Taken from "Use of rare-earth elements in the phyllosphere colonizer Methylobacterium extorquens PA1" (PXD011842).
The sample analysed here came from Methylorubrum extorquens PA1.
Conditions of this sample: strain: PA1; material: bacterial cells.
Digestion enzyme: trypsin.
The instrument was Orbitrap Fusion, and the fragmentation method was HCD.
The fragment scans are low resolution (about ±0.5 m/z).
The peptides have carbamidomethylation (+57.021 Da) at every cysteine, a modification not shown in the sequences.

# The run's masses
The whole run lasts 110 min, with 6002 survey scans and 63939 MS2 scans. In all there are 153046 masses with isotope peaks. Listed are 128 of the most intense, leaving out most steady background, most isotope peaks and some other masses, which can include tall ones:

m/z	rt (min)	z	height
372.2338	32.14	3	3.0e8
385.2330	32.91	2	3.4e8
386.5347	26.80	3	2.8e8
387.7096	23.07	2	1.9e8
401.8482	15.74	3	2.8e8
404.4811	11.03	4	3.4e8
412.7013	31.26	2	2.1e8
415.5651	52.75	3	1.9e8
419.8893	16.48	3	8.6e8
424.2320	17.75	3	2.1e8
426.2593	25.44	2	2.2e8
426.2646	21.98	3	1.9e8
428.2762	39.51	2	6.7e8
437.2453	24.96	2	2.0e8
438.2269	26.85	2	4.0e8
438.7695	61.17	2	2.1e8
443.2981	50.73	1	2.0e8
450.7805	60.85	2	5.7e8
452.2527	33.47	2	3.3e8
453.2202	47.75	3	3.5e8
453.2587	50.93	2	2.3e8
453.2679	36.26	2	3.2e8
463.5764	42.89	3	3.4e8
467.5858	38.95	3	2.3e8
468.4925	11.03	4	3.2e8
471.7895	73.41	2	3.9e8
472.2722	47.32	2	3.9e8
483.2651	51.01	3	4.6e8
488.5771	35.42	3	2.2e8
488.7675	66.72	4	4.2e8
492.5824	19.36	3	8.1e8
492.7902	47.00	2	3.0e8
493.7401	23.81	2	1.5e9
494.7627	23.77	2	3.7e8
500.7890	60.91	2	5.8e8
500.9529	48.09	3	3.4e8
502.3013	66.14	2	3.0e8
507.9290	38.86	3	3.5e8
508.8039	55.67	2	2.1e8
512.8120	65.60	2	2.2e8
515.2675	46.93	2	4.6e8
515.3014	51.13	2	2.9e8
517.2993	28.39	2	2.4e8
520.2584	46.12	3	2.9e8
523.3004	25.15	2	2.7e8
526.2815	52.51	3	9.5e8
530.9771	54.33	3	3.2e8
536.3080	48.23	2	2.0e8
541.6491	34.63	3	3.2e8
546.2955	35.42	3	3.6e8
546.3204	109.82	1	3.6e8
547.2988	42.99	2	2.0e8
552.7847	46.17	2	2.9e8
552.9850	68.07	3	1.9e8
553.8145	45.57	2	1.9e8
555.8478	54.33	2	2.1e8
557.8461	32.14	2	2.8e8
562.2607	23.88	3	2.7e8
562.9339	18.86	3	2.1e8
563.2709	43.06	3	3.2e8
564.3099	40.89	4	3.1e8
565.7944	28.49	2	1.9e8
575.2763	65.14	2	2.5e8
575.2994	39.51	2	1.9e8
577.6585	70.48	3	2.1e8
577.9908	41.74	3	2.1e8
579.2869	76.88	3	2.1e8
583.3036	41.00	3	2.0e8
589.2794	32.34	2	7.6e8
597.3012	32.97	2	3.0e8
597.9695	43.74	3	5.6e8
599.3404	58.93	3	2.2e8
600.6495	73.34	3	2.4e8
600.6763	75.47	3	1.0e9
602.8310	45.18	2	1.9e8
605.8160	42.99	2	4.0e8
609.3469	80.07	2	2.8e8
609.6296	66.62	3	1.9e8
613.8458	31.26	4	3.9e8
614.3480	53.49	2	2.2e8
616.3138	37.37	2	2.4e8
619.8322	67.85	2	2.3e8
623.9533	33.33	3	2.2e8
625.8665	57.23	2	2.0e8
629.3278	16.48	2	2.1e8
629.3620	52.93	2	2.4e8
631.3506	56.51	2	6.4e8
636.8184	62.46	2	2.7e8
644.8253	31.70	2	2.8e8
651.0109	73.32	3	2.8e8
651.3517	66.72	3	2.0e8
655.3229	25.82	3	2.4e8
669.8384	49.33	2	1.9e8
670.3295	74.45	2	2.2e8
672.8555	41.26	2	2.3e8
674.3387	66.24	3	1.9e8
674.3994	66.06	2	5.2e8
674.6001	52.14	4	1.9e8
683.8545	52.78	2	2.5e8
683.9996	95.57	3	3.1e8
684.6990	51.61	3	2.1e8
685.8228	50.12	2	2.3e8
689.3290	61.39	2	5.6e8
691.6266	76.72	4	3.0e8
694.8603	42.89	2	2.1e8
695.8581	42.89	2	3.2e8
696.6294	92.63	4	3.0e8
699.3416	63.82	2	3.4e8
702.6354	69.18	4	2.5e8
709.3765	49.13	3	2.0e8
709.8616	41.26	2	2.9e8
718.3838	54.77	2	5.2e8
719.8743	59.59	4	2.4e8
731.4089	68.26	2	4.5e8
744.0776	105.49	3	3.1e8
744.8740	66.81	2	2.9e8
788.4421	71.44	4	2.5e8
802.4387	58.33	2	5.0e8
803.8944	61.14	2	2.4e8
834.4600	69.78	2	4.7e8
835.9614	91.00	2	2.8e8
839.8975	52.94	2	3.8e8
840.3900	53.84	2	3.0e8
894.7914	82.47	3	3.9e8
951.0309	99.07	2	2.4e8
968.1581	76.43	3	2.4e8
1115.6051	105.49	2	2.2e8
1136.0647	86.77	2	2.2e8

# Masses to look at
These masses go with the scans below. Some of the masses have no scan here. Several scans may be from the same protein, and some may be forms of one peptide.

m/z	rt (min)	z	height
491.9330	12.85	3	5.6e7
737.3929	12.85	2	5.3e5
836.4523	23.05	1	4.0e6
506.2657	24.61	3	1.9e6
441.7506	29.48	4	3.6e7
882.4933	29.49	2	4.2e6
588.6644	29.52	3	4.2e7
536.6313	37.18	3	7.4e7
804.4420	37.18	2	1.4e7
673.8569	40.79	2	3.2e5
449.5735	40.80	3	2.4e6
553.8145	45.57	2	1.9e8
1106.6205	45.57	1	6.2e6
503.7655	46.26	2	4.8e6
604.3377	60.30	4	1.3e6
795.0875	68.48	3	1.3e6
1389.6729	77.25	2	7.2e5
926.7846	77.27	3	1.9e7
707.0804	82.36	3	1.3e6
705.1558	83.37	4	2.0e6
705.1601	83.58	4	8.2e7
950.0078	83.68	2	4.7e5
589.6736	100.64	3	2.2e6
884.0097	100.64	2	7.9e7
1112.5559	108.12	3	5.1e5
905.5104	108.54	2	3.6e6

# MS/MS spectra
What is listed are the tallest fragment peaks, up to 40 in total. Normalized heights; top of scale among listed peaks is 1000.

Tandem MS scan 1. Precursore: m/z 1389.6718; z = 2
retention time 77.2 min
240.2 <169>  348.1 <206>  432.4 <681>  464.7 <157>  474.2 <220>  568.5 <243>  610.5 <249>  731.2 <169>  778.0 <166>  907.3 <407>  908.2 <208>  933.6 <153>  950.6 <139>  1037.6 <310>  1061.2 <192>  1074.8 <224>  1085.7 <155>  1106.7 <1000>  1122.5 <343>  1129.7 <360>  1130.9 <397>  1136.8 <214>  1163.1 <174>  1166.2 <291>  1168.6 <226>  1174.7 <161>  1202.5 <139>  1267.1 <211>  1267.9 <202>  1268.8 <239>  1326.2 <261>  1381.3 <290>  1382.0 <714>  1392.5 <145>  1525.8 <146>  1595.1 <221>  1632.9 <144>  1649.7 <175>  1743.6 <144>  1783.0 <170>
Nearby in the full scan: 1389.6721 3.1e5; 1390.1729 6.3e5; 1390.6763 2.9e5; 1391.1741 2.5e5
Putative peptide: (-17.03)-QTLQNPWDAFAEKHPVGSEVEGEVK
Match confidence: strong
Fragment matches:
m/z 432.4: y4
m/z 933.6: y9
m/z 1129.7: y11
m/z 1595.1: y15
m/z 907.3: y17++
m/z 1163.1: y21++
m/z 568.5: b5
m/z 1037.6: b9
m/z 1649.7: b14
m/z 1632.9: b14-NH3

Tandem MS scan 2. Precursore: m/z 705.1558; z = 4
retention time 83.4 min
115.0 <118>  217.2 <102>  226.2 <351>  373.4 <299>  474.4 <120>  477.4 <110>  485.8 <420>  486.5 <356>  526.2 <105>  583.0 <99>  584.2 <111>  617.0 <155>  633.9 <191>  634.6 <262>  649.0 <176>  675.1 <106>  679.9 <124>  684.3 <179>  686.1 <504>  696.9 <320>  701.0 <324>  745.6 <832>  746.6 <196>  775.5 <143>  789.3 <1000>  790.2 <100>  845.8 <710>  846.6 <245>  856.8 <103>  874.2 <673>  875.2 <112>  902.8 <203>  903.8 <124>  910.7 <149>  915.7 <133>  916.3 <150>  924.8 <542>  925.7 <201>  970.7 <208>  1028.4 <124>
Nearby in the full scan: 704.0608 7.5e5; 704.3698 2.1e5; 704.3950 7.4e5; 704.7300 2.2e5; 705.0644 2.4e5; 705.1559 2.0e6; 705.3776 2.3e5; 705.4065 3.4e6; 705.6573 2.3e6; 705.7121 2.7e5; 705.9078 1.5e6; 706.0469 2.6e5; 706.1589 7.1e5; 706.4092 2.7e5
Putative peptide: SQVDIRPVRDVTPLLGTPQPFQILK
Match confidence: very strong
Fragment matches:
m/z 373.4: y3
m/z 745.6: y6
m/z 970.7: y8
m/z 485.8: y8++
m/z 584.2: b10++
m/z 684.3: b12++
m/z 789.3: b14++
m/z 845.8: b15++
m/z 874.2: b16++
m/z 924.8: b17++
m/z 617.0: b17+++
m/z 915.7: b17-H2O++
m/z 1028.4: b19-H2O++
m/z 675.1: y18+++ or b12-H2O++
m/z 701.0: p-H2O++++
m/z 746.6: y6 isotope

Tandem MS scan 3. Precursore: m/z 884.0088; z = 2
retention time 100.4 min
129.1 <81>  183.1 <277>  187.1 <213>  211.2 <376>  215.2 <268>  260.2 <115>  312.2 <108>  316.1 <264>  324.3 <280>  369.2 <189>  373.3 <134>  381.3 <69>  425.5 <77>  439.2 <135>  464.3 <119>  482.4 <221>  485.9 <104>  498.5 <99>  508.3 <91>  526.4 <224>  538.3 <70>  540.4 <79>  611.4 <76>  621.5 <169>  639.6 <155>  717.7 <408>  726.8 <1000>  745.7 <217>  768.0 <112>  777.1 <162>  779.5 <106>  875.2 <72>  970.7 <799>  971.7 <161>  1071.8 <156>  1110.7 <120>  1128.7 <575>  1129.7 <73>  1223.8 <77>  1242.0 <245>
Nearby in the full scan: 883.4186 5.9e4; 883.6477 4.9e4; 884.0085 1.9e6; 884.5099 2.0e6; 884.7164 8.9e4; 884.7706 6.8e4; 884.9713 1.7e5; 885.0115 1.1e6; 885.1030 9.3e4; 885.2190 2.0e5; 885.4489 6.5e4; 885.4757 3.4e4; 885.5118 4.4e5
Compared with scan 2, the neutral mass is about 1050.59 Da lighter. Shared peaks include that scan's y3, y6, y8 and y8++.
Putative peptide: DVTPLLGTPQPFQILK
Match confidence: very strong
Fragment matches:
m/z 260.2: y2
m/z 373.3: y3
m/z 745.7: y6
m/z 970.7: y8
m/z 485.9: y8++
m/z 1071.8: y9
m/z 1128.7: y10
m/z 1242.0: y11
m/z 726.8: y13++
m/z 777.1: y14++
m/z 215.2: b2
m/z 316.1: b3
m/z 526.4: b5
m/z 639.6: b6
m/z 129.1: y1-H2O
m/z 1110.7: y10-H2O
m/z 1223.8: y11-H2O
m/z 717.7: y13-H2O++
m/z 768.0: y14-H2O++
m/z 508.3: b5-H2O
m/z 779.5: b8-H2O
m/z 187.1: a2
m/z 498.5: a5
m/z 611.4: a6
m/z 621.5: b6-H2O or y11++
m/z 875.2: p-H2O++
m/z 971.7: y8 isotope
m/z 1129.7: y10 isotope

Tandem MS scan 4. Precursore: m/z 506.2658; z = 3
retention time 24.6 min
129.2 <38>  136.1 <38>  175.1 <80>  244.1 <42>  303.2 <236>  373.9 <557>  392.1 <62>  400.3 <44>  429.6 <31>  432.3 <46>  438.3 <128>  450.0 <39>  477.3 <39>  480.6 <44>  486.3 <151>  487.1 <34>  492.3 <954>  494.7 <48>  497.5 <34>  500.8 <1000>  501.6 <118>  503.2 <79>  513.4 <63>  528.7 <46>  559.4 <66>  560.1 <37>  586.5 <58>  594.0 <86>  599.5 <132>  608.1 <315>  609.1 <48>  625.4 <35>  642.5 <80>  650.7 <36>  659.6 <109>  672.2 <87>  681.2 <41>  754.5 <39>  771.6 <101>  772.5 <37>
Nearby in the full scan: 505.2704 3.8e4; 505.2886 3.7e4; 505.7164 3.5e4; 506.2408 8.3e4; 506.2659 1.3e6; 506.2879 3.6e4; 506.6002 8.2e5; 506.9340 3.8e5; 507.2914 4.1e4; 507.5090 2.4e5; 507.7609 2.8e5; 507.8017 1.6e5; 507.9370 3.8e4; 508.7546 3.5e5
Putative peptide: (+43.01)-RTVLEESRAEQR
Match confidence: moderate
Fragment matches:
m/z 175.1: y1
m/z 303.2: y2
m/z 432.3: y3
m/z 373.9: y6++
m/z 438.3: y7++
m/z 559.4: y9++
m/z 400.3: b3
m/z 513.4: b4
m/z 642.5: b5
m/z 771.6: b6
m/z 608.1: b10++
m/z 672.2: b11++
m/z 486.3: y4-NH3
m/z 625.4: b5-NH3
m/z 659.6: y11++ or y5
m/z 487.1: y4-NH3 isotope
m/z 772.5: b6 isotope

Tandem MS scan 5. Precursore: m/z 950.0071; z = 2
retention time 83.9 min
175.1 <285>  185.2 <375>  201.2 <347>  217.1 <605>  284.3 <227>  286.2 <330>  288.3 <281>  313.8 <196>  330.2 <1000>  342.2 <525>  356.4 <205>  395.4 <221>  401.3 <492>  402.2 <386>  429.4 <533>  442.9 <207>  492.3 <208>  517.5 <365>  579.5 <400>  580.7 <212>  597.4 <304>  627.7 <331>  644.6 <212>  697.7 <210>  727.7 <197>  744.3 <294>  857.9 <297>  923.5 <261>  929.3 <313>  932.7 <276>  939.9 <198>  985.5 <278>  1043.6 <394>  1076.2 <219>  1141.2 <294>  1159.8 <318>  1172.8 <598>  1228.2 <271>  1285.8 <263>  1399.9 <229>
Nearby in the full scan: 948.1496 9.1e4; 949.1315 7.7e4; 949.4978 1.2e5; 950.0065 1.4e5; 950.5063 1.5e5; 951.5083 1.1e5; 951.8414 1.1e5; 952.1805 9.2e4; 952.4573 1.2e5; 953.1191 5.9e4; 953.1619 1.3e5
Putative peptide: SELVANLEEGQVIDGVVK
Match confidence: very strong
Fragment matches:
m/z 517.5: y5
m/z 1043.6: y10
m/z 1172.8: y11
m/z 1285.8: y12
m/z 1399.9: y13
m/z 217.1: b2
m/z 330.2: b3
m/z 429.4: b4
m/z 985.5: b9
m/z 597.4: b6-NH3
m/z 401.3: a4

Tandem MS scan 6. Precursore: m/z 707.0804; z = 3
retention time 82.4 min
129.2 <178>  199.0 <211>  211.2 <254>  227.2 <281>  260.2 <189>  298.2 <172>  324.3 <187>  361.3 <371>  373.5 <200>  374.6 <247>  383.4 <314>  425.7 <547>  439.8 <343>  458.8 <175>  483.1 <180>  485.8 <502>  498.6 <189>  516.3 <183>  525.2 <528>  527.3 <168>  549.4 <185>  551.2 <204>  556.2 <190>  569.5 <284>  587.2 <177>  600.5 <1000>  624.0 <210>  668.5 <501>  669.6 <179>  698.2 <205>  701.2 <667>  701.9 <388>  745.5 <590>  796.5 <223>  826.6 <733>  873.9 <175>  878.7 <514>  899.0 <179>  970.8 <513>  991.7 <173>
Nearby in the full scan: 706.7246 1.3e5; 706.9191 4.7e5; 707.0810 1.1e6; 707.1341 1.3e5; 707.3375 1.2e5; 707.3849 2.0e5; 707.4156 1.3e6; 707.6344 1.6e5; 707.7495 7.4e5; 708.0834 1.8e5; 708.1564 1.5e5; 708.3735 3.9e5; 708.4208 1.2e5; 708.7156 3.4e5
Relative to scan 3, this peptide measures about 352.22 Da heavier. The peaks in common include that scan's y2, y3, y6 and y8. Moved by the same mass: scan 3's b3 to 668.5 (b6 here), b5 to 878.7 (b8 here), b6 to 991.7 (b9 here).
Putative peptide: PVRDVTPLLGTPQPFQILK
Match confidence: very strong
Fragment matches:
m/z 260.2: y2
m/z 373.5: y3
m/z 745.5: y6
m/z 970.8: y8
m/z 826.6: y15++
m/z 668.5: b6
m/z 383.4: b7++
m/z 878.7: b8
m/z 991.7: b9
m/z 525.2: b10++
m/z 624.0: b12++
m/z 129.2: y1-H2O
m/z 556.2: y10-H2O++
m/z 549.4: b5-H2O
m/z 873.9: y7 or b16++
m/z 701.2: p-H2O+++
m/z 669.6: b6 isotope

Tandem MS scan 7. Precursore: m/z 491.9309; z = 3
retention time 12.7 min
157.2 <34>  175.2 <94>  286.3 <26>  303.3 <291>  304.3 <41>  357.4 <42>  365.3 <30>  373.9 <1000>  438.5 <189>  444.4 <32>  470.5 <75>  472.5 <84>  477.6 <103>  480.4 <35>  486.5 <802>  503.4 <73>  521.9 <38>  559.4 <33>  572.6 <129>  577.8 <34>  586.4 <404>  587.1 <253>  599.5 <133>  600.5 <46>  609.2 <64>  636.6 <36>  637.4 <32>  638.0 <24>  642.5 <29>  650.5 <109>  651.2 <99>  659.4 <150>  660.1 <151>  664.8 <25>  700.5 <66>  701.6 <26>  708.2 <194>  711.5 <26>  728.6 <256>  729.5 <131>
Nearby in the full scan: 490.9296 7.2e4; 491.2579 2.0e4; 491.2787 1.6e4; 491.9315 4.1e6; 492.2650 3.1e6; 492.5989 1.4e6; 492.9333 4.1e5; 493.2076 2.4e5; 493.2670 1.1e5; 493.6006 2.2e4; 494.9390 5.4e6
Putative peptide: RTVLEESRAEQR
Match confidence: very strong
Fragment matches:
m/z 175.2: y1
m/z 303.3: y2
m/z 503.4: y4
m/z 659.4: y5
m/z 373.9: y6++
m/z 438.5: y7++
m/z 559.4: y9++
m/z 357.4: b3
m/z 470.5: b4
m/z 599.5: b5
m/z 728.6: b6
m/z 486.5: b8++
m/z 521.9: b9++
m/z 586.4: b10++
m/z 157.2: y1-H2O
m/z 286.3: y2-NH3
m/z 642.5: y5-NH3
m/z 711.5: b6-NH3
m/z 477.6: b8-H2O++
m/z 650.5: b11++ or y11-H2O++
m/z 600.5: b5 isotope
m/z 729.5: b6 isotope

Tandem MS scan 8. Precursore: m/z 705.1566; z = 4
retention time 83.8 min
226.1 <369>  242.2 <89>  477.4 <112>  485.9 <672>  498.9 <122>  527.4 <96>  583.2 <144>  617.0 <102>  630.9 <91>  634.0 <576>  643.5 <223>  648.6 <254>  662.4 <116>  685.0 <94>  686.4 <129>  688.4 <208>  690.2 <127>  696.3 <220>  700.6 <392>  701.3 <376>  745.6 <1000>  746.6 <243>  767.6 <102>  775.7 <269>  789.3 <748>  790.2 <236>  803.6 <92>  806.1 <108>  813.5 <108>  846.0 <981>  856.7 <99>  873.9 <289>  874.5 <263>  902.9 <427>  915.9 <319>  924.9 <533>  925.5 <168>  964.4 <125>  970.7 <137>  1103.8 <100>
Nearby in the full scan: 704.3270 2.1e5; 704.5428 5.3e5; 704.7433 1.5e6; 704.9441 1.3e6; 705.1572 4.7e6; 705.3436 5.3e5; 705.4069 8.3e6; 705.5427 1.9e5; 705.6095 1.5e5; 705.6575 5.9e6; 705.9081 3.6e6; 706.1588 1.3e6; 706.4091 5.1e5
Same precursor as scan 2 and at about the same time. Recurring here: that scan's b14++, b15++, b17++, b17+++, y6, y8 and y8++.
Putative peptide: SQVDIRPVRDVTPLLGTPQPFQILK
Match confidence: strong
Fragment matches:
m/z 648.6: y5
m/z 745.6: y6
m/z 970.7: y8
m/z 485.9: y8++
m/z 789.3: b14++
m/z 846.0: b15++
m/z 583.2: b16+++
m/z 924.9: b17++
m/z 617.0: b17+++
m/z 915.9: b17-H2O++
m/z 964.4: b18-H2O++
m/z 873.9: b16++ or y7
m/z 746.6: y6 isotope

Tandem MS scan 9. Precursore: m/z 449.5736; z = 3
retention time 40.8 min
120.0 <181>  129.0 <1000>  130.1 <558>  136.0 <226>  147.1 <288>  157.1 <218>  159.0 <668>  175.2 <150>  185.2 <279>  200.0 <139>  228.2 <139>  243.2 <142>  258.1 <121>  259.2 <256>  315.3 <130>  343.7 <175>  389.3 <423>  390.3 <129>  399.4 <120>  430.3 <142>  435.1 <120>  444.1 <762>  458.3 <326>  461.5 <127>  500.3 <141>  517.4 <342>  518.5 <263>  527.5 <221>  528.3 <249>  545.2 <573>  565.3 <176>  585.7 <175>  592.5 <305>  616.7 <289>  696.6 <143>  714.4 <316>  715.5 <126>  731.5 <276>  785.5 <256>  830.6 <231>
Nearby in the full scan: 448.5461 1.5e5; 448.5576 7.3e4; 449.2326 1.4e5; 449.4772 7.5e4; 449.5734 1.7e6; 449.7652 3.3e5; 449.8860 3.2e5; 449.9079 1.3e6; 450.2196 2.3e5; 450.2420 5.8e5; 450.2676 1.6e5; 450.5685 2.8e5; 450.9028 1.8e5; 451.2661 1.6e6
Putative peptide: (+43.01)-REESWVKLEK
Match confidence: strong
Fragment matches:
m/z 147.1: y1
m/z 389.3: y3
m/z 517.4: y4
m/z 616.7: y5
m/z 200.0: b1
m/z 458.3: b3
m/z 545.2: b4
m/z 731.5: b5
m/z 830.6: b6
m/z 500.3: y4-NH3
m/z 528.3: b4-NH3
m/z 430.3: a3
m/z 259.2: y2-NH3 or y4++
m/z 527.5: b8-H2O++ or b4-H2O
m/z 159.0: imm W
m/z 390.3: y3 isotope

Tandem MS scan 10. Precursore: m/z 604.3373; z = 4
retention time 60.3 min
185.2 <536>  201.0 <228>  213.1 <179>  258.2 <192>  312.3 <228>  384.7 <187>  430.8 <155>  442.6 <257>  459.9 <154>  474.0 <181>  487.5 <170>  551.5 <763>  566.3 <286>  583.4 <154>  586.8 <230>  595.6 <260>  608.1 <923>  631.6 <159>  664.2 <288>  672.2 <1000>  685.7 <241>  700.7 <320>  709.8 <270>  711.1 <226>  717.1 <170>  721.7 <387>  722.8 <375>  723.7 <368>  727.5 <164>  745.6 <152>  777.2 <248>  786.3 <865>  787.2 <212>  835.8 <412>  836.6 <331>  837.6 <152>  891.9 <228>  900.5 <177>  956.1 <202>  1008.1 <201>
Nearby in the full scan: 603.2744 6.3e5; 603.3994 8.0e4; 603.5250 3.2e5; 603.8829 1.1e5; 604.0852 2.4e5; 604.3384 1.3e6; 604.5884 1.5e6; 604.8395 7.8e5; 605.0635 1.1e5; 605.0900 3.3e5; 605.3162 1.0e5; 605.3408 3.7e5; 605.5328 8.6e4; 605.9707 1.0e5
Putative peptide: IVSTSQEVEVQILEVDSVKRR
Match confidence: strong
Fragment matches:
m/z 608.1: y10++
m/z 721.7: y12++
m/z 786.3: y13++
m/z 835.8: y14++
m/z 900.5: y15++
m/z 213.1: b2
m/z 727.5: b7-H2O
m/z 185.2: a2
m/z 672.2: y11++ or y17+++

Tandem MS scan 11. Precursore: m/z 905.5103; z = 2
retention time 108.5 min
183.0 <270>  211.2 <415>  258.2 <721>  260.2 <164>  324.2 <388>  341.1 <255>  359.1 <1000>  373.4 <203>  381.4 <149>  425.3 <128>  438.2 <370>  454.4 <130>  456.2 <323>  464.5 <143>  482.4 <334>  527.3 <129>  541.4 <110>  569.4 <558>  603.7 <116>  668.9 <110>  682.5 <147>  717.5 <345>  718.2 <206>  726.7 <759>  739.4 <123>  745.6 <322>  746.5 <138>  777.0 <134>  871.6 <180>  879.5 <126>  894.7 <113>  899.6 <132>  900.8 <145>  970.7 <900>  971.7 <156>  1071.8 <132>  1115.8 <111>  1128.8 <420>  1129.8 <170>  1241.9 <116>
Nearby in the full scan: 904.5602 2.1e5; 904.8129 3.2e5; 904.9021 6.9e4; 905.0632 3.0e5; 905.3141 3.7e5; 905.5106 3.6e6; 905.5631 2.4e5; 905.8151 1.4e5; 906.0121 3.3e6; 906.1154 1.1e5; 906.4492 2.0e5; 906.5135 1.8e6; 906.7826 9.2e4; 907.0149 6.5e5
Against scan 3, the neutral mass is about 43.00 Da heavier. Shared peaks include scan 3's y3, y6, y8, y9, y10, y11, y13++ and y14++. Shifted by that mass: that scan's b2 to 258.2, b3 to 359.1, b5 to 569.4, b6 to 682.5.
Putative peptide: (+43.01)-DVTPLLGTPQPFQILK
Match confidence: strong
Fragment matches:
m/z 260.2: y2
m/z 373.4: y3
m/z 745.6: y6
m/z 970.7: y8
m/z 1071.8: y9
m/z 1128.8: y10
m/z 1241.9: y11
m/z 726.7: y13++
m/z 777.0: y14++
m/z 258.2: b2
m/z 359.1: b3
m/z 456.2: b4
m/z 569.4: b5
m/z 682.5: b6
m/z 739.4: b7
m/z 341.1: b3-H2O
m/z 438.2: b4-H2O
m/z 541.4: a5
m/z 746.5: y6 isotope
m/z 971.7: y8 isotope
m/z 1129.8: y10 isotope

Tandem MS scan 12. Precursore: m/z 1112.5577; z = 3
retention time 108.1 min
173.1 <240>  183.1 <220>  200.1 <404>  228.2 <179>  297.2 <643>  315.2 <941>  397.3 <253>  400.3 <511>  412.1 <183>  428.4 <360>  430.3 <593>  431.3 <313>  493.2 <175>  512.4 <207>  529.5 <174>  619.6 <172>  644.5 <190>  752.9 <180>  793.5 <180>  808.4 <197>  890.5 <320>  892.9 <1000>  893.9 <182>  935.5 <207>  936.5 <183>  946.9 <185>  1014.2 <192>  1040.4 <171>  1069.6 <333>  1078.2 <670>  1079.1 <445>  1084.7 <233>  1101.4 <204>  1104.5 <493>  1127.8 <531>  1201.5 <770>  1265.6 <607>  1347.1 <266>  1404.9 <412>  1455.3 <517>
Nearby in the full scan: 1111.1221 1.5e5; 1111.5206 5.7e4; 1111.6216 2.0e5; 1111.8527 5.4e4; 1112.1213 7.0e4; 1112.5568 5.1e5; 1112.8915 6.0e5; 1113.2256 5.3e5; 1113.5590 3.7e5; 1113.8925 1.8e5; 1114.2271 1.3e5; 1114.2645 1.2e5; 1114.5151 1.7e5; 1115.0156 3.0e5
Putative peptide: VTNITDYGAFVELEPGIEGLIHVSEMSWTK
Match confidence: strong
Fragment matches:
m/z 1104.5: y9
m/z 892.9: y16++
m/z 1078.2: y19++
m/z 1127.8: y20++
m/z 1201.5: y21++
m/z 1265.6: y23++
m/z 1347.1: y24++
m/z 315.2: b3
m/z 428.4: b4
m/z 529.5: b5
m/z 644.5: b6
m/z 935.5: b9
m/z 183.1: b2-H2O
m/z 297.2: b3-H2O
m/z 512.4: b5-NH3
m/z 173.1: a2

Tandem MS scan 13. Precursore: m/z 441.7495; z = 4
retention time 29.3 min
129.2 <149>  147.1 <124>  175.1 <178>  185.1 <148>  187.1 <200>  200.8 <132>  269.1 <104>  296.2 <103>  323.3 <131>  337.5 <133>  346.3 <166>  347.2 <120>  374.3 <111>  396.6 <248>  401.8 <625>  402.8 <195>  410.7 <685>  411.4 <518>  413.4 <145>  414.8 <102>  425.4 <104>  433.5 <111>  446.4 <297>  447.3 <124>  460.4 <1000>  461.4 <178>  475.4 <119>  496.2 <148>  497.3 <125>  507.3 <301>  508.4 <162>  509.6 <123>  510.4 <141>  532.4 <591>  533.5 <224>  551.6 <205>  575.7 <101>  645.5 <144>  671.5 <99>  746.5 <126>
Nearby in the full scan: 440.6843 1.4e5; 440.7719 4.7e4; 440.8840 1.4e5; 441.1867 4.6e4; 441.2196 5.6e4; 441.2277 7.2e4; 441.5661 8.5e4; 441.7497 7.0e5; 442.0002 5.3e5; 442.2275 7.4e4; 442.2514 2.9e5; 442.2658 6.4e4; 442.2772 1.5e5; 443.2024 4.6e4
Putative peptide: RVNHPSEVVTIGQTVK
Match confidence: very strong
Fragment matches:
m/z 147.1: y1
m/z 475.4: y4
m/z 532.4: y5
m/z 323.3: y6++
m/z 746.5: y7
m/z 507.3: b4
m/z 346.3: b6++
m/z 410.7: b7++
m/z 460.4: b8++
m/z 645.5: y6 or b12++
m/z 533.5: y5 isotope

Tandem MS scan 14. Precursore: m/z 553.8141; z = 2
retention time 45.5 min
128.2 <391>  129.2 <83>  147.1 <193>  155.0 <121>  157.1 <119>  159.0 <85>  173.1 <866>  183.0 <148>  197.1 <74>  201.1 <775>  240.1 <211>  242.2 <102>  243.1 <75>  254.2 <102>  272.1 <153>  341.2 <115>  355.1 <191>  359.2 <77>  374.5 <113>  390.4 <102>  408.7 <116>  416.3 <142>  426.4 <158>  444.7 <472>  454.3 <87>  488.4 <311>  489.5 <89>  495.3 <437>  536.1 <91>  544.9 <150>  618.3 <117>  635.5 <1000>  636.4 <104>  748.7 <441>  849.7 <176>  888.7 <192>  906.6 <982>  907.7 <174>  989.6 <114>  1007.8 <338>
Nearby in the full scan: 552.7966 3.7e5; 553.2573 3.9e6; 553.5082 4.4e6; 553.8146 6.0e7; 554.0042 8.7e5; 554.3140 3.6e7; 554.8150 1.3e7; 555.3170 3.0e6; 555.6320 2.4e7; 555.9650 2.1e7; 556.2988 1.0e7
Putative peptide: VTGTIFNQVK
Match confidence: very strong
Fragment matches:
m/z 147.1: y1
m/z 374.5: y3
m/z 488.4: y4
m/z 635.5: y5
m/z 748.7: y6
m/z 849.7: y7
m/z 906.6: y8
m/z 1007.8: y9
m/z 201.1: b2
m/z 359.2: b4
m/z 888.7: y8-H2O
m/z 240.1: b3-H2O
m/z 341.2: b4-H2O
m/z 173.1: a2
m/z 544.9: p-H2O++
m/z 489.5: y4 isotope
m/z 636.4: y5 isotope
m/z 907.7: y8 isotope

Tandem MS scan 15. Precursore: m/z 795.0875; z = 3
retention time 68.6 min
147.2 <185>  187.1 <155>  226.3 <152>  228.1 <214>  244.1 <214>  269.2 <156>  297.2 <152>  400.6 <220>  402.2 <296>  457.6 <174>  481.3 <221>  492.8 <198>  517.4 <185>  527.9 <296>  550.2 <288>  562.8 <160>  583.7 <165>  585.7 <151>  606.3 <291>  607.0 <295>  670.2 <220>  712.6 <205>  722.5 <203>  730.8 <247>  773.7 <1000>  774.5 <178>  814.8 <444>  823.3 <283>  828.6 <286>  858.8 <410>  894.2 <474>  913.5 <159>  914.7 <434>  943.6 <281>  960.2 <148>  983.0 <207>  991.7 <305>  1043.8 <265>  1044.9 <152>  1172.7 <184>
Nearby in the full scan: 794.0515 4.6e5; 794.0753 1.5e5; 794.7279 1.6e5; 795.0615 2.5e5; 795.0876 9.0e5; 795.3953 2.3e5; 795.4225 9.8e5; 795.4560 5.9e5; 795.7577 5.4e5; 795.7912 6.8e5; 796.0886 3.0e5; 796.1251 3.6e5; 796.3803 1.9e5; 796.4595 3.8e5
Compared with scan 5, the neutral mass is about 484.24 Da heavier. Recurring here: scan 5's y5, y10 and y11. Shifted by that mass: scan 5's b3 to 814.8 (b7 here), b4 to 913.5 (b8 here).
Putative peptide: AEQRSELVANLEEGQVIDGVVK
Match confidence: strong
Fragment matches:
m/z 147.2: y1
m/z 517.4: y5
m/z 914.7: y9
m/z 1043.8: y10
m/z 1172.7: y11
m/z 814.8: b7
m/z 913.5: b8
m/z 457.6: b8++
m/z 492.8: b9++
m/z 550.2: b10++
m/z 991.7: b18++
m/z 712.6: y7-NH3
m/z 1044.9: y10 isotope

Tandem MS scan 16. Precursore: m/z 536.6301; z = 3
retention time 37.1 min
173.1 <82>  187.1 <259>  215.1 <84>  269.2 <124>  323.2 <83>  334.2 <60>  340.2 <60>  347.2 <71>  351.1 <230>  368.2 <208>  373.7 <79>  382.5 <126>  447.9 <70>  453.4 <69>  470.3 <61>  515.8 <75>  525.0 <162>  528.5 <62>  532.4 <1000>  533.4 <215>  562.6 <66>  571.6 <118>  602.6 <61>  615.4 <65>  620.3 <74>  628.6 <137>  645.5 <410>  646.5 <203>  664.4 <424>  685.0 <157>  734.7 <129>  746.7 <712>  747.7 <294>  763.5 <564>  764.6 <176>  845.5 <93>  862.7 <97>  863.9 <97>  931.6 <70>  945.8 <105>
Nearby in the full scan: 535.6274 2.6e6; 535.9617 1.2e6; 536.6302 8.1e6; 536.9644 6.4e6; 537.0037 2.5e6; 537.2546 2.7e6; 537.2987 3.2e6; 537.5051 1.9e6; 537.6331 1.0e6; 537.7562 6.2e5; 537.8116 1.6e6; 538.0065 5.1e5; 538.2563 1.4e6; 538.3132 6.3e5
Against scan 13, this peptide measures about 156.10 Da lighter. Recurring here: that scan's y5 and y7. Shifted by that mass, divided by the ion's charge: that scan's b4 to 351.1 (b3 here), b8++ to 382.5 (b7++ here).
Putative peptide: VNHPSEVVTIGQTVK
Match confidence: very strong
Fragment matches:
m/z 347.2: y3
m/z 532.4: y5
m/z 645.5: y6
m/z 746.7: y7
m/z 845.5: y8
m/z 351.1: b3
m/z 664.4: b6
m/z 763.5: b7
m/z 382.5: b7++
m/z 862.7: b8
m/z 628.6: y6-NH3
m/z 528.5: y10-H2O++
m/z 334.2: b3-NH3
m/z 323.2: a3 or y6++
m/z 533.4: y5 isotope
m/z 646.5: y6 isotope
m/z 747.7: y7 isotope
m/z 764.6: b7 isotope

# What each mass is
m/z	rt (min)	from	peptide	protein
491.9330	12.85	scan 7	RTVLEESRAEQR	rpsA
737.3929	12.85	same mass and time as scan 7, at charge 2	RTVLEESRAEQR	rpsA
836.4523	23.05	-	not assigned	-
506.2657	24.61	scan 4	(+43.01)-RTVLEESRAEQR (uncertain)	rpsA, if the peptide is right
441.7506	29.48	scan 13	RVNHPSEVVTIGQTVK	rpsA
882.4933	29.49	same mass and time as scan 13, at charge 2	RVNHPSEVVTIGQTVK	rpsA
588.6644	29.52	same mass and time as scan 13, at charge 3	RVNHPSEVVTIGQTVK	rpsA
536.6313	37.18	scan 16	VNHPSEVVTIGQTVK	rpsA
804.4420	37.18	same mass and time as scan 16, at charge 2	VNHPSEVVTIGQTVK	rpsA
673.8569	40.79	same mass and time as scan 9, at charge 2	(+43.01)-REESWVKLEK	rpsA
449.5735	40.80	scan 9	(+43.01)-REESWVKLEK	rpsA
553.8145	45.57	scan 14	VTGTIFNQVK	rpsA
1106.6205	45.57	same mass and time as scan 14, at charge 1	VTGTIFNQVK	rpsA
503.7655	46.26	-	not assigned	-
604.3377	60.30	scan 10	IVSTSQEVEVQILEVDSVKRR	rpsA
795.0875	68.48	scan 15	AEQRSELVANLEEGQVIDGVVK	rpsA
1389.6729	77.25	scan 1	(-17.03)-QTLQNPWDAFAEKHPVGSEVEGEVK	rpsA
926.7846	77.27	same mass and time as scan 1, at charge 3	(-17.03)-QTLQNPWDAFAEKHPVGSEVEGEVK	rpsA
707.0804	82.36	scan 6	PVRDVTPLLGTPQPFQILK	rpsA
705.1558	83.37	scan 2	SQVDIRPVRDVTPLLGTPQPFQILK	rpsA
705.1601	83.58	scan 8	SQVDIRPVRDVTPLLGTPQPFQILK	rpsA
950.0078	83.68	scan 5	SELVANLEEGQVIDGVVK	rpsA
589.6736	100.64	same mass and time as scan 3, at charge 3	DVTPLLGTPQPFQILK	rpsA
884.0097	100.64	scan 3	DVTPLLGTPQPFQILK	rpsA
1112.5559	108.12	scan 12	VTNITDYGAFVELEPGIEGLIHVSEMSWTK	rpsA
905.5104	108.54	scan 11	(+43.01)-DVTPLLGTPQPFQILK	rpsA

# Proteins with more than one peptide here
- Scans 1, 2, 3, 5, 6, 7, 8, 9, 10, 11, 12, 13, 14, 15 and 16: 13 peptides of 30S ribosomal protein S1 (rpsA, A0A1S1P200, Methylorubrum extorquens). These scans cover residues 101-110, 118-127, 144-168, 181-210, 237-252, 294-323, 331-351 and 358-382 of its 570 residues. Scan 4 may belong here too.